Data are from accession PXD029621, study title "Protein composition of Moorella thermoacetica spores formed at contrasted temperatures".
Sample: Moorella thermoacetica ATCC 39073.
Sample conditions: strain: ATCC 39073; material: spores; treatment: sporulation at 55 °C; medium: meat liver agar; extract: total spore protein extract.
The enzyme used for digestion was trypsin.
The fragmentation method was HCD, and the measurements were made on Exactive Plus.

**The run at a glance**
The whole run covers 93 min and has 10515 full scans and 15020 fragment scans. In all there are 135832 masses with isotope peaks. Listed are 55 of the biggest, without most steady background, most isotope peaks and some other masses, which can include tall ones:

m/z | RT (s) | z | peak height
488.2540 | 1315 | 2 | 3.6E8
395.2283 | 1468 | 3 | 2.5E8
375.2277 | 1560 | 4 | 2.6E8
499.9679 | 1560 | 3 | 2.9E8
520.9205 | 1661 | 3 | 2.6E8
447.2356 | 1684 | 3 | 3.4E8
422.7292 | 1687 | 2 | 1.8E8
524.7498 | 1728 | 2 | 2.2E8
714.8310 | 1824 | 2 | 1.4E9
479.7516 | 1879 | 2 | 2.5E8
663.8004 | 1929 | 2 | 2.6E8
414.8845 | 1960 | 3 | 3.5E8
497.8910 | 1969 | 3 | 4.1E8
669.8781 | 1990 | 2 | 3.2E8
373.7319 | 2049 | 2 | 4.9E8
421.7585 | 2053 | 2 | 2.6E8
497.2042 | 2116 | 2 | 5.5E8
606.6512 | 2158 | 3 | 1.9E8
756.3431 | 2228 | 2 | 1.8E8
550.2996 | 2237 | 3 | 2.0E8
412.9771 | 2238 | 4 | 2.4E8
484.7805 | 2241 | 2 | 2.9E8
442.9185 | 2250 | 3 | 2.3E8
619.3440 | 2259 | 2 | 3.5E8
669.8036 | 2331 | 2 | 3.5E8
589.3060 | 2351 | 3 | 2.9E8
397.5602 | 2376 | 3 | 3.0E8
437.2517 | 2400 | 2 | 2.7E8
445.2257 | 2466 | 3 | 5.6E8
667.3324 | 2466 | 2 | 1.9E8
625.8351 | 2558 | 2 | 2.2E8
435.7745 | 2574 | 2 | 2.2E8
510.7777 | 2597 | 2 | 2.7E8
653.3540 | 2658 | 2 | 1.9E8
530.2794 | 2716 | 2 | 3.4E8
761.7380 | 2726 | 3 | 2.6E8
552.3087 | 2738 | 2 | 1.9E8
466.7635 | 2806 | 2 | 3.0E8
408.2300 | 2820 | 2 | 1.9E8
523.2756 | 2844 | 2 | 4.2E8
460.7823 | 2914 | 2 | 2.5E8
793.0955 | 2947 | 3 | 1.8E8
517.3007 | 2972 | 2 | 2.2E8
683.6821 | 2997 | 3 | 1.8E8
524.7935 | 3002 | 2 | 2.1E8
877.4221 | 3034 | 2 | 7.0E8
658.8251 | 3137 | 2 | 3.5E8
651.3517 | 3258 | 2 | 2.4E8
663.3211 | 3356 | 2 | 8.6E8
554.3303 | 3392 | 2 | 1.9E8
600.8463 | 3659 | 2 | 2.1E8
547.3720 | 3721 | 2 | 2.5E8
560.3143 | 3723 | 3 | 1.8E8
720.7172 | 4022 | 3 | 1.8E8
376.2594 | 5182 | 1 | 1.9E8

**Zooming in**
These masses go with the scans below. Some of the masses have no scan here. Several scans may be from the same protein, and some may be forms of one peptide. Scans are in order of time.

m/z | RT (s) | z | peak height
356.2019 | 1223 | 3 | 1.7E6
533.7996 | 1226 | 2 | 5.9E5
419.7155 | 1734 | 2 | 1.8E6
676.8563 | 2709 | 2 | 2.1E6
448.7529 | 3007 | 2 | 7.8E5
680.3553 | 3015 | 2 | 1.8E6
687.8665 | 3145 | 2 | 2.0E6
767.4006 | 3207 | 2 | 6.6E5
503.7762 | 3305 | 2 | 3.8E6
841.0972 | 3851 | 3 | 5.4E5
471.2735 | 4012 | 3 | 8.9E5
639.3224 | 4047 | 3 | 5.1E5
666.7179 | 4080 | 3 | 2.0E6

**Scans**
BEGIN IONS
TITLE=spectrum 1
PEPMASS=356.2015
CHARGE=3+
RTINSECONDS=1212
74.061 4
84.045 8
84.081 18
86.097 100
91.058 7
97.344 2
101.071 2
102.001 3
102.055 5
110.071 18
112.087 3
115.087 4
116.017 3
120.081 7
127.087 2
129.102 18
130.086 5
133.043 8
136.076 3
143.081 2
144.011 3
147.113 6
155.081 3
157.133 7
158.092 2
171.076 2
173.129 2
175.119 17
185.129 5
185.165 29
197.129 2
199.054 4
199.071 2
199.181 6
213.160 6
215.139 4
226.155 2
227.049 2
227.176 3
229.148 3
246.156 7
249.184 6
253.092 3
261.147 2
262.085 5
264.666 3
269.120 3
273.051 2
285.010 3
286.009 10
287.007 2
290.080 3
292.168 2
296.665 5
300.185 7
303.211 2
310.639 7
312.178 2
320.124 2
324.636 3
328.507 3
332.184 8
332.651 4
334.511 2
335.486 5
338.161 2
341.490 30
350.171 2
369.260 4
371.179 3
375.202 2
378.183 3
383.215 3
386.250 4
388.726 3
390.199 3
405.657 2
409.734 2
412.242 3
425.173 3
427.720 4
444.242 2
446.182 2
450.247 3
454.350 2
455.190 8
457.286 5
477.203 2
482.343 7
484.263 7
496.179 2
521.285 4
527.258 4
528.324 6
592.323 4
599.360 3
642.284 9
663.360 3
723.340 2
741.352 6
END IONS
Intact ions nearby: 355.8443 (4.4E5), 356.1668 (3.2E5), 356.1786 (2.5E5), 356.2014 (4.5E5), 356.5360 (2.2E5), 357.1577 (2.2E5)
Peptide call: VILVDHNEK (99%)
Source protein: inorganic diphosphatase (Moth_2414, Q2RFU3)
Explained peaks: 86.097 is immonium L/I; 185.165 is a2; 84.081 is immonium K-17; 129.102 is y1-18; 110.071 is immonium H; 642.284 is y5; 84.045 is immonium E-18; 484.263 is y8^2; 147.113 is y1; 213.160 is b2; 741.352 is y6; 102.055 is immonium E; 130.086 is y1-17; 527.258 is y4; 74.061 is y1^2; 427.720 is y7^2; 371.179 is y6^2; 390.199 is y3; 496.179 is DHNE internal; 723.340 is y6-18
Further peaks fit a co-eluting peptide: C(+57.02)ELAAAM(+15.99)KR, charge 3, m/z 355.84; its peaks: 175.119 is y1; 290.080 is b2; 303.211 is y2; 450.247 is y3; 521.285 is y4; 592.323 is y5; 663.360 is y6

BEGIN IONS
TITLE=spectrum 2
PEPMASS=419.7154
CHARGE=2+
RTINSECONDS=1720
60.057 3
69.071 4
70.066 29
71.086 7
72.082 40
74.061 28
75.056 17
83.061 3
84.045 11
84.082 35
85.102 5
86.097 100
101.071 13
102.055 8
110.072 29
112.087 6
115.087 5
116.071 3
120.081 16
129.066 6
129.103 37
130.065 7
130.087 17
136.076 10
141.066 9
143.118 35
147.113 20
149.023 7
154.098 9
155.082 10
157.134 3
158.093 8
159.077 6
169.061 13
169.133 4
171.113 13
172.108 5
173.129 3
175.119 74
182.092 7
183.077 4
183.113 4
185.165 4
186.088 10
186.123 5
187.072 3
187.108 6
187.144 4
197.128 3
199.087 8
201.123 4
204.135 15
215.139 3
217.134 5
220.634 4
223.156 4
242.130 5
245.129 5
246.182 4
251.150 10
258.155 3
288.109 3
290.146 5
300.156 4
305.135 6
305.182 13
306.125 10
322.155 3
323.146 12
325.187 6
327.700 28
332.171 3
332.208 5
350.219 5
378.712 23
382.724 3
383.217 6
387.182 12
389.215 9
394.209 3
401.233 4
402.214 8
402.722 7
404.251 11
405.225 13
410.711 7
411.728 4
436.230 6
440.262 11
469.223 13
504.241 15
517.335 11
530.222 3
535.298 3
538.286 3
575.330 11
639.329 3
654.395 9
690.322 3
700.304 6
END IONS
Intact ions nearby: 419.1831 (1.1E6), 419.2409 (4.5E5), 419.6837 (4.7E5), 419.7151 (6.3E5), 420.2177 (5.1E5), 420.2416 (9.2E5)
Peptide call: QAGIFM(+15.99)R (98%)
Source protein: inorganic diphosphatase (Moth_2414, Q2RFU3)
Explained peaks: 86.097 is immonium L/I; 175.119 is y1; 120.081 is immonium F; 405.225 is y3-64; 469.223 is y3; 101.071 is a1; 575.330 is y5-64; 84.045 is immonium Q-17; 158.093 is y1-17; 410.711 is p-18^2; 182.092 is b2-18; 112.087 is immonium R-17; 172.108 is a2; 183.077 is b2-17; 639.329 is y5; 322.155 is y2; 258.155 is y2-64

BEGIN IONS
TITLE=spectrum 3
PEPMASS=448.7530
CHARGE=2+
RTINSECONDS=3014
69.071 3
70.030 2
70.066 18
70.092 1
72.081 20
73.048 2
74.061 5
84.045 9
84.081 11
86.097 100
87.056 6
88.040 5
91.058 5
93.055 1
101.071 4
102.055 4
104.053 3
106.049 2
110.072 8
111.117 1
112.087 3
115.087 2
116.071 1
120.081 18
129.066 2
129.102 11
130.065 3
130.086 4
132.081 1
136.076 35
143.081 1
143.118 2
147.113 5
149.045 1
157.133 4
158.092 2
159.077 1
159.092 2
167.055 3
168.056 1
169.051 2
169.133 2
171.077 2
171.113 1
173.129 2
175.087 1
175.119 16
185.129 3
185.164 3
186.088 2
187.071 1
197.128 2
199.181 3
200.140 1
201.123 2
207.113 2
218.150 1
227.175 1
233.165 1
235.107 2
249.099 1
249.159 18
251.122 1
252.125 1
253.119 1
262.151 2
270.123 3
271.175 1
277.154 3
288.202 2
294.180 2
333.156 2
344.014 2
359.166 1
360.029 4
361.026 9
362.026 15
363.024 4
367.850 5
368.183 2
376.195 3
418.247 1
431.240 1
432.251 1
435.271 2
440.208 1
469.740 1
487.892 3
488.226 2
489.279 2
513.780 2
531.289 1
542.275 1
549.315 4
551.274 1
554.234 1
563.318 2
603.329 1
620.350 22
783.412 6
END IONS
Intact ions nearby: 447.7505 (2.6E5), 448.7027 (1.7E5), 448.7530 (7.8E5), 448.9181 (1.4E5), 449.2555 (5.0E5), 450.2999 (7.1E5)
Peptide call: LYANFLR (99%)
Source protein: Uncharacterized protein (Moth_1896, Q2RH93)
Explained peaks: 86.097 is immonium L/I; 136.076 is immonium Y; 620.350 is y5; 120.081 is immonium F; 249.159 is a2; 175.119 is y1; 783.412 is y6; 87.056 is immonium N; 549.315 is y4; 277.154 is b2; 112.087 is immonium R-17; 158.092 is y1-17; 333.156 is ANF internal; 435.271 is y3; 288.202 is y2; 235.107 is YA internal; 207.113 is YA-28 internal; 186.088 is AN internal; 271.175 is y2-17; 418.247 is y3-17; 603.329 is y5-17

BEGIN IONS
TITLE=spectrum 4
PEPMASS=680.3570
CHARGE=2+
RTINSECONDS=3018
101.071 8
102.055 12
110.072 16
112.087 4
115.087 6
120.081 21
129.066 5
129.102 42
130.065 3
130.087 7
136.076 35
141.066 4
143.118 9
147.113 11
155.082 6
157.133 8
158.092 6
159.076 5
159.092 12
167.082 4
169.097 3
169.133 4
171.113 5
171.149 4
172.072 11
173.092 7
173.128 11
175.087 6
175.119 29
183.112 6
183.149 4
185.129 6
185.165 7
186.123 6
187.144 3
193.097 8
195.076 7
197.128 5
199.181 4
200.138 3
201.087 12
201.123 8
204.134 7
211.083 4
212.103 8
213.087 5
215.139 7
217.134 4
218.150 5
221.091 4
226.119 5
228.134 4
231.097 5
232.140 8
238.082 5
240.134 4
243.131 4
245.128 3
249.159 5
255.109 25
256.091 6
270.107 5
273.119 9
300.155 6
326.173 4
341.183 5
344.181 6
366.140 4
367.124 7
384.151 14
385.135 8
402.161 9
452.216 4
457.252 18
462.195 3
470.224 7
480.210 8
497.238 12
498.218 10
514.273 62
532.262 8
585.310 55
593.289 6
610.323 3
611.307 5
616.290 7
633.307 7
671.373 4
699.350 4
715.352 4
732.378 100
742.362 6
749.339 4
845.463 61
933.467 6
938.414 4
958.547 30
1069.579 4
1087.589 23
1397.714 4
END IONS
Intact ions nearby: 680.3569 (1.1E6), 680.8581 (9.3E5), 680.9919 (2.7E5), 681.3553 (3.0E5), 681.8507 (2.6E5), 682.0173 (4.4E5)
Peptide call: NGTELLFAGPQGR (99%)
Source protein: inorganic diphosphatase (Moth_2414, Q2RFU3)
Explained peaks: 732.378 is y7; 514.273 is y5; 845.463 is y8; 585.310 is y6; 958.547 is y9; 175.119 is y1; 255.109 is b3-18; 1087.589 is y10; 120.081 is immonium F; 457.252 is y4; 384.151 is b4-18; 497.238 is b5-18; 102.055 is immonium E; 172.072 is b2; 498.218 is b5-17; 273.119 is b3; 402.161 is b4; 385.135 is b4-17; 232.140 is y2; 101.071 is immonium Q; 158.092 is y1-17; 155.082 is GP internal; 256.091 is b3-17; 344.181 is TEL internal; 226.119 is PQ internal; 159.076 is GT internal; 231.097 is TE internal; 611.307 is b6-17; 129.066 is AG internal; 213.087 is TE-18 internal; 112.087 is immonium R-17; 715.352 is y7-17; 1069.579 is y10-18; 326.173 is TEL-18 internal; 141.066 is GT-18 internal; 610.323 is b6-18

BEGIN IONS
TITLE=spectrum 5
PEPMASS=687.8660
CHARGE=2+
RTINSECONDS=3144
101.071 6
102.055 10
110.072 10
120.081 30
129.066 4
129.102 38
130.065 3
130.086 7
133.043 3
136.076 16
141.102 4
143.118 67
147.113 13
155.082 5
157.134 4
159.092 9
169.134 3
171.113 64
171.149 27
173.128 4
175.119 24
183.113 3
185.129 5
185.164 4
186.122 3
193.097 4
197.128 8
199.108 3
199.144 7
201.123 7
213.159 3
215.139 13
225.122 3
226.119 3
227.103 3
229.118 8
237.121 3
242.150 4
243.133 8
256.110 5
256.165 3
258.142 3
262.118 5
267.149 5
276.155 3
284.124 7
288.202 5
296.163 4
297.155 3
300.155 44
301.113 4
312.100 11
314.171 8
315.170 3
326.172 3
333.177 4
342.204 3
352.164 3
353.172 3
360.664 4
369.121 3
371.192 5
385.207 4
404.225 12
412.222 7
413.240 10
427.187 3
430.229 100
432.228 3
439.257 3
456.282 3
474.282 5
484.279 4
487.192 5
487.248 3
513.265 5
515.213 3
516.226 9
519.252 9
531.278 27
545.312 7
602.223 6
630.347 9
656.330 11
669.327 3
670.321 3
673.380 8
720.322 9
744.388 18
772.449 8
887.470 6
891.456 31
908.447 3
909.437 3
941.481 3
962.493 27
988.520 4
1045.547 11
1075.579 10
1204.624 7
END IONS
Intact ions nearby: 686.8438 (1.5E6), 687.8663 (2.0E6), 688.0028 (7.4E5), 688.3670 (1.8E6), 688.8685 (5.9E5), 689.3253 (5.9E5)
Peptide call: AVELAFNVTPGEK (99%)
Source protein: inorganic diphosphatase (Moth_2414, Q2RFU3)
Explained peaks: 430.229 is y4; 143.118 is a2; 171.113 is b2; 300.155 is b3; 129.102 is y1-18; 891.456 is y8; 120.081 is immonium F; 531.278 is y5; 962.493 is y9; 744.388 is y7; 215.139 is EL-28 internal; 147.113 is y1; 102.055 is immonium E; 1075.579 is y10; 413.240 is b4; 630.347 is y6; 243.133 is EL internal; 314.171 is ELA internal; 229.118 is VE internal; 284.124 is PGE internal; 1204.624 is y11; 130.086 is y1-17; 412.222 is y4-18; 201.123 is VT internal; 513.265 is y5-18; 185.129 is LA internal; 155.082 is PG internal; 262.118 is FN internal; 484.279 is b5; 157.134 is LA-28 internal; 296.163 is ELA-18 internal; 173.128 is VT-28 internal; 333.177 is y3; 342.204 is VEL internal; 225.122 is EL-18 internal; 456.282 is a5; 276.155 is y2; 199.108 is TP internal; 258.142 is y2-18; 183.113 is VT-18 internal; 315.170 is y3-18

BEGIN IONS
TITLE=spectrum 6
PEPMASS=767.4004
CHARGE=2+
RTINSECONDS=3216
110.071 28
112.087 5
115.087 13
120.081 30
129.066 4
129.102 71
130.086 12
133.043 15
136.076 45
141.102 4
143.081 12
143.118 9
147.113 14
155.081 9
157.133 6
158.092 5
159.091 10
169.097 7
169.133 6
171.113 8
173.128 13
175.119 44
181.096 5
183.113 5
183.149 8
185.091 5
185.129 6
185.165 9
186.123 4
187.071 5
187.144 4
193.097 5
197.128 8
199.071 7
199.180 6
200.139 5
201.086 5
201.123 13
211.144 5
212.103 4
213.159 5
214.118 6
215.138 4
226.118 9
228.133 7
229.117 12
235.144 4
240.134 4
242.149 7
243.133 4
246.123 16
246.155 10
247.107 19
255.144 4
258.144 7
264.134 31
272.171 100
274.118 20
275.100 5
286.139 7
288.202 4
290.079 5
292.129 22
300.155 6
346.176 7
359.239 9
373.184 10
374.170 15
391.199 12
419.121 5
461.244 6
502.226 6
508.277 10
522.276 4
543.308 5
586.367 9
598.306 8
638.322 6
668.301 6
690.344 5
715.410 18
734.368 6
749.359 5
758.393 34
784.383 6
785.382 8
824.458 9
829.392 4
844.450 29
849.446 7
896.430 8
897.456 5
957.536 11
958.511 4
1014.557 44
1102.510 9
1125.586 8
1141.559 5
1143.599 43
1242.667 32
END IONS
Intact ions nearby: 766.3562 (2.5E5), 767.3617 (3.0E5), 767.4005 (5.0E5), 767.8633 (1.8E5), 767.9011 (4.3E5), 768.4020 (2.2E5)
Peptide call: QYVEGLEENIIAR (99%)
Source protein: Uncharacterized protein (Moth_1896, Q2RH93)
Explained peaks: 136.076 is immonium Y; 175.119 is y1; 1014.557 is y9; 1143.599 is y10; 758.393 is p-18^2; 1242.667 is y11; 264.134 is a2; 844.450 is y7; 292.129 is b2; 274.118 is b2-18; 715.410 is y6; 374.170 is b3-17; 391.199 is b3; 957.536 is y8; 373.184 is b3-18; 246.155 is y2; 359.239 is y3; 586.367 is y5; 1125.586 is y10-18; 286.139 is VEG internal; 300.155 is EGL internal; 502.226 is b4-18; 275.100 is b2-17; 158.092 is y1-17; 112.087 is immonium R-17; 690.344 is b6

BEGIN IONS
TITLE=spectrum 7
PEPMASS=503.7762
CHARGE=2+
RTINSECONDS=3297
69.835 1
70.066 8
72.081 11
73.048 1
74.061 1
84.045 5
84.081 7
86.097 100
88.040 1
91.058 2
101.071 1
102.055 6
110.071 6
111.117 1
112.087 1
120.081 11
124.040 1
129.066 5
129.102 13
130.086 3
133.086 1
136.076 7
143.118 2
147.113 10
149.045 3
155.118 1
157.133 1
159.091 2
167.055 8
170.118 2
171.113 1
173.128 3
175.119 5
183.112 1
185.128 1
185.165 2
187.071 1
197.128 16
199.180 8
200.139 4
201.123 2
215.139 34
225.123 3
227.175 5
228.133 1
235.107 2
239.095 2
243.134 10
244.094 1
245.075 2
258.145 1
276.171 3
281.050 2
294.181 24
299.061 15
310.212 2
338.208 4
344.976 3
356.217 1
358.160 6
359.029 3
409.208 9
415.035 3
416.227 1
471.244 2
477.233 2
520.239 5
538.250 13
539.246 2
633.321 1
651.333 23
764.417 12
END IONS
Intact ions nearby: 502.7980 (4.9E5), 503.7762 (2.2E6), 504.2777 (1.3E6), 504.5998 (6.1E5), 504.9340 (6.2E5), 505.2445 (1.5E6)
Peptide call: EIILEDFK (99%)
Source protein: inorganic diphosphatase (Moth_2414, Q2RFU3)
Explained peaks: 86.097 is immonium L/I; 215.139 is a2; 294.181 is y2; 651.333 is y5; 129.102 is y1-18; 538.250 is y4; 764.417 is y6; 120.081 is immonium F; 147.113 is y1; 243.134 is b2; 409.208 is y3; 199.180 is II-28 internal; 84.081 is immonium K-17; 358.160 is LED internal; 102.055 is a1; 227.175 is II internal; 520.239 is y4-18; 84.045 is immonium E-18; 338.208 is b3-18; 225.123 is b2-18; 130.086 is y1-17; 276.171 is y2-18; 471.244 is ILED internal; 245.075 is ED internal; 633.321 is y5-18; 356.217 is b3; 88.040 is immonium D

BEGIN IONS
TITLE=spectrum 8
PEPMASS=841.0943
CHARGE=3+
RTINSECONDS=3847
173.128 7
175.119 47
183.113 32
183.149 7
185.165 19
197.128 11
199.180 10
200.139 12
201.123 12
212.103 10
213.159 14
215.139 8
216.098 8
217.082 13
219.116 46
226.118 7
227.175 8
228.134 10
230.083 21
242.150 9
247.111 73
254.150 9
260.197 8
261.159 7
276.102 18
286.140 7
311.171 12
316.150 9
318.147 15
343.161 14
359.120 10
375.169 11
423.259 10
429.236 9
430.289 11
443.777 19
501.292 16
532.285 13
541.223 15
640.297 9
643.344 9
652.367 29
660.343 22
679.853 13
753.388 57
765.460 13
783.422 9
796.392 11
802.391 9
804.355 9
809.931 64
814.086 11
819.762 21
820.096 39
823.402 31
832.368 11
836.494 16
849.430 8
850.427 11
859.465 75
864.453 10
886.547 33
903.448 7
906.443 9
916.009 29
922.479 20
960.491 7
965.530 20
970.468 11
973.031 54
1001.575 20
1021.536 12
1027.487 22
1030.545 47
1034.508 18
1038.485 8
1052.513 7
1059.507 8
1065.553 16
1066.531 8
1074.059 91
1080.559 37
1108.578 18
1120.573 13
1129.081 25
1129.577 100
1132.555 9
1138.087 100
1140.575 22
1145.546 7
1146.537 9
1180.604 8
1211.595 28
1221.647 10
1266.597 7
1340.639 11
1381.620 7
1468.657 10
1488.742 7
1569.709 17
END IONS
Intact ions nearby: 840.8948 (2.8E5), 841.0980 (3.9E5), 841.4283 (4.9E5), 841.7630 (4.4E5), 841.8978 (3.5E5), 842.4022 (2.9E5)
Peptide call: VM(+15.99)QSDNLVIFNQDDLITEVRR (99%)
Source protein: inorganic diphosphatase (Moth_2414, Q2RFU3)
Explained peaks: 1138.087 is y19^2; 1129.577 is y19-17^2; 1074.059 is y18^2; 859.465 is y14^2; 247.111 is b2; 809.931 is y13^2; 753.388 is y12^2; 973.031 is y16^2; 175.119 is y1; 1030.545 is y17^2; 219.116 is a2; 820.096 is p-64^3 13C; 886.547 is y7; 183.113 is b2-64; 916.009 is y15^2; 1211.595 is y20^2; 1129.081 is y19-18^2; 819.762 is p-64^3; 1001.575 is y8; 185.165 is LV-28 internal; 443.777 is y7^2; 276.102 is M(+15.99)Q internal; 501.292 is y8^2; 1065.553 is y18-17^2; 343.161 is DNL internal; 213.159 is LV internal; 679.853 is y11^2; 200.139 is NL-28 internal; 311.171 is b3-64; 1021.536 is y17-18^2; 197.128 is IT-18 internal; 375.169 is b3; 430.289 is y3; 228.134 is NL internal; 359.120 is QDD internal; 199.180 is LI-28 internal; 804.355 is b7; 215.139 is IT internal; 227.175 is LI internal; 216.098 is QS internal; 1488.742 is y12-17; 261.159 is IF internal

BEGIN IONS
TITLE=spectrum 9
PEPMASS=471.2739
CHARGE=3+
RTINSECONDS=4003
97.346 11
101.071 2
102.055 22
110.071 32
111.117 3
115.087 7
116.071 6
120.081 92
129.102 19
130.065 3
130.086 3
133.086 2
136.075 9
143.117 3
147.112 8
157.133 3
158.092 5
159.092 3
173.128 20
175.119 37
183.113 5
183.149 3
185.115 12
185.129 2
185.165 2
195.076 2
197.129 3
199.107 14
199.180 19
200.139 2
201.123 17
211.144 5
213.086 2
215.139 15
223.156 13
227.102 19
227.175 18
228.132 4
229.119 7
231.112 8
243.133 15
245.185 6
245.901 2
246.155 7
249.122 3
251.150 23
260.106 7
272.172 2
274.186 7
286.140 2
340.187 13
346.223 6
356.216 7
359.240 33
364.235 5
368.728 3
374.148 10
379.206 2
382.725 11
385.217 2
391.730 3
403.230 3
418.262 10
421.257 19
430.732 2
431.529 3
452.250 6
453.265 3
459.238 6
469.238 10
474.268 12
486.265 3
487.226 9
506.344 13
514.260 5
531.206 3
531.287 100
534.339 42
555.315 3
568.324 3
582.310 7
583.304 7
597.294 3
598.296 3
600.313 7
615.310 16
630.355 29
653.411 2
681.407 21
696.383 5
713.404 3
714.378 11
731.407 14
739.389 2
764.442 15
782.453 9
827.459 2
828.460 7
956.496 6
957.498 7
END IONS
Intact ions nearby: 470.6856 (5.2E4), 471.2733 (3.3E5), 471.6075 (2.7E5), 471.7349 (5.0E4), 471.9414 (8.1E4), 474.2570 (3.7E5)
Peptide call: HLLGLFTVGDLAR (99%)
Source protein: inorganic diphosphatase (Moth_2414, Q2RFU3)
Explained peaks: 531.287 is y5; 120.081 is immonium F; 534.339 is b5; 175.119 is y1; 359.240 is y3; 110.071 is immonium H; 630.355 is y6; 251.150 is b2; 681.407 is b6; 173.128 is TV-28 internal; 421.257 is b4; 199.180 is LL-28 internal; 227.175 is LL internal; 201.123 is TV internal; 764.442 is b7-18; 731.407 is y7; 223.156 is a2; 506.344 is a5; 474.268 is y4; 714.378 is y7-17; 382.725 is b7-18^2; 782.453 is b7; 231.112 is FT-18 internal; 229.119 is DL internal; 246.155 is y2; 346.223 is b3-18; 158.092 is y1-17; 183.113 is TV-18 internal; 364.235 is b3; 514.260 is y5-17; 249.122 is FT internal; 157.133 is LA-28 internal; 391.730 is b7^2; 185.129 is LA internal; 286.140 is GDL internal; 653.411 is a6; 430.732 is y8-18^2

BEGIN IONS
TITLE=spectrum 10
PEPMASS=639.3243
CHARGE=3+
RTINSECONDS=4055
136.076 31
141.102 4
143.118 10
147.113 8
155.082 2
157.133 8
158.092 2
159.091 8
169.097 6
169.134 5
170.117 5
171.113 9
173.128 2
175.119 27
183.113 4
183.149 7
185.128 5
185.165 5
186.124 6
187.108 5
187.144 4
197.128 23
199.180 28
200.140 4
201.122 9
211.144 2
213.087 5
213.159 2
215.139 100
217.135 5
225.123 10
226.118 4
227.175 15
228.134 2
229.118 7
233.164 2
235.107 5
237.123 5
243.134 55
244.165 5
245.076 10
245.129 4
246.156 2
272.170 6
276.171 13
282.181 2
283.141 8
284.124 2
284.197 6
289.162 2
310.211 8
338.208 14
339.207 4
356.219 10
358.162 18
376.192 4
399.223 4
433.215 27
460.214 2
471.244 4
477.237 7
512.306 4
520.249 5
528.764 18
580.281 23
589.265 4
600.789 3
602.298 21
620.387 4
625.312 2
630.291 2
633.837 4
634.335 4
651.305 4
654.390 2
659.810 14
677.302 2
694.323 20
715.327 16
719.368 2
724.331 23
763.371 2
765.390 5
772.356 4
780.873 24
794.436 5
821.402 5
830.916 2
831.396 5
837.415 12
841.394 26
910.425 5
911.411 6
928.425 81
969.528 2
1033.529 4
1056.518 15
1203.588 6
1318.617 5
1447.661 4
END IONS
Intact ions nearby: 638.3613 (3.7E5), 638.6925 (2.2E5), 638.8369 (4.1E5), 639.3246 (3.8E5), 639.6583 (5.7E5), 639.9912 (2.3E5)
Relative to scan 7, this peptide measures about 909.41 Da heavier. Recurring here: that scan's b2 and b3. Moved by the same mass: that scan's y1 to 1056.518 (y9 here), y2 to 1203.588 (y10 here), y3 to 1318.617 (y11 here), y4 to 1447.661 (y12 here).
Peptide call: EIILEDFKSFNFGSNR (99%)
Source protein: inorganic diphosphatase (Moth_2414, Q2RFU3)
Explained peaks: 215.139 is a2; 928.425 is y8; 243.134 is b2; 199.180 is II-28 internal; 175.119 is y1; 433.215 is y4; 841.394 is y7; 780.873 is y13^2; 580.281 is y5; 724.331 is y12^2; 602.298 is y10^2; 694.323 is y6; 528.764 is y9^2; 358.162 is LED internal; 715.327 is y12-18^2; 1056.518 is y9; 227.175 is II internal; 338.208 is b3-18; 659.810 is y11^2; 276.171 is FK internal; 837.415 is y14^2; 356.219 is b3; 225.123 is b2-18; 245.076 is ED internal; 1203.588 is y10; 1318.617 is y11; 235.107 is SF internal; 520.249 is y9-17^2; 471.244 is ILED internal; 376.192 is y3; 1447.661 is y12; 772.356 is y13-17^2; 158.092 is y1-17; 289.162 is y2; 677.302 is y6-17

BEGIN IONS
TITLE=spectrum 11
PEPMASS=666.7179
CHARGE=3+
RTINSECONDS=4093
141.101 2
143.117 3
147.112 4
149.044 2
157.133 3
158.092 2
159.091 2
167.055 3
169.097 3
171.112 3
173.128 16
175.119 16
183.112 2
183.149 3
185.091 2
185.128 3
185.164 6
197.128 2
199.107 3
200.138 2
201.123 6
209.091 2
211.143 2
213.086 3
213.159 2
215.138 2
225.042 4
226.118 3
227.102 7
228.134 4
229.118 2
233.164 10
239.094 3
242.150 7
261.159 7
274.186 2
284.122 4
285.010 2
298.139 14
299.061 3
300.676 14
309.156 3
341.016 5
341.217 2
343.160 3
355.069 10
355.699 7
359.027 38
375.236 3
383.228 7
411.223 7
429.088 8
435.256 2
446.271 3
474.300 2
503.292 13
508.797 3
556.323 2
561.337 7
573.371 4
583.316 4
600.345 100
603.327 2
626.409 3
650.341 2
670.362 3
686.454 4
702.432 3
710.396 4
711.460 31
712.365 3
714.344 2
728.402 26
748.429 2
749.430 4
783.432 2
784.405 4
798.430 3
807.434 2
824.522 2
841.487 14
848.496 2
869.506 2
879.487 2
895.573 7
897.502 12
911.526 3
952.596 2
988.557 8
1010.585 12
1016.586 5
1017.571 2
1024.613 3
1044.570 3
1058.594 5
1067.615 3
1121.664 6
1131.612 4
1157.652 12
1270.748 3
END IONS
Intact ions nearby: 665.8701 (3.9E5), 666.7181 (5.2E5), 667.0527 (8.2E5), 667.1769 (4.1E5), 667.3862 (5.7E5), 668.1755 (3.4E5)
Peptide call: VKDVLDGGLLFIQPGATVR (99%)
Source protein: inorganic diphosphatase (Moth_2414, Q2RFU3)
Explained peaks: 600.345 is y6; 728.402 is y7; 175.119 is y1; 173.128 is TV-28 internal; 300.676 is y6^2; 841.487 is y8; 503.292 is y5; 897.502 is b9; 1157.652 is b11; 1010.585 is b10; 233.164 is LF-28 internal; 988.557 is y9; 355.699 is y7-18^2; 261.159 is LF internal; 242.150 is IQ internal; 201.123 is TV internal; 185.164 is VL-28 internal; 583.316 is y6-17; 228.134 is GGL internal; 710.396 is y7-18; 375.236 is y3; 226.118 is QP internal; 343.160 is LDGG internal; 143.117 is GL-28 internal; 1270.748 is b12; 171.112 is GL internal; 446.271 is y4; 211.143 is b2-17; 274.186 is y2; 748.429 is b14^2; 158.092 is y1-17; 213.159 is VL internal; 869.506 is a9; 229.118 is LD internal; 183.112 is TV-18 internal; 341.217 is GGLL internal; 879.487 is b9-18

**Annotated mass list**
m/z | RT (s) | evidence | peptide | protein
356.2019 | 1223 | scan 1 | VILVDHNEK | inorganic diphosphatase (Q2RFU3)
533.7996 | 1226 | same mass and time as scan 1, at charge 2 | VILVDHNEK | inorganic diphosphatase (Q2RFU3)
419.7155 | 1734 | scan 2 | QAGIFM(+15.99)R | inorganic diphosphatase (Q2RFU3)
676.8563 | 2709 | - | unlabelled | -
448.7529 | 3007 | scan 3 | LYANFLR | Uncharacterized protein (Q2RH93)
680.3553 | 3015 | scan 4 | NGTELLFAGPQGR | inorganic diphosphatase (Q2RFU3)
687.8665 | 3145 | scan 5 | AVELAFNVTPGEK | inorganic diphosphatase (Q2RFU3)
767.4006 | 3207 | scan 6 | QYVEGLEENIIAR | Uncharacterized protein (Q2RH93)
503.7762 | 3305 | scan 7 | EIILEDFK | inorganic diphosphatase (Q2RFU3)
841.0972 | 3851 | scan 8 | VM(+15.99)QSDNLVIFNQDDLITEVRR | inorganic diphosphatase (Q2RFU3)
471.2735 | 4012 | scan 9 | HLLGLFTVGDLAR | inorganic diphosphatase (Q2RFU3)
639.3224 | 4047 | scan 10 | EIILEDFKSFNFGSNR | inorganic diphosphatase (Q2RFU3)
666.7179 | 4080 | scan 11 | VKDVLDGGLLFIQPGATVR | inorganic diphosphatase (Q2RFU3)

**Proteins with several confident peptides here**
- Scans 1, 2, 4, 5, 7, 8, 9, 10 and 11: 9 peptides of inorganic diphosphatase (Moth_2414, Q2RFU3). These scans cover residues 70-95, 110-122, 142-162, 198-206, 325-340 and 387-412 of its 436 residues.
- Scans 3 and 6: 2 peptides of Uncharacterized protein (Moth_1896, Q2RH93). These scans cover residues 283-289 and 323-335 of its 363 residues.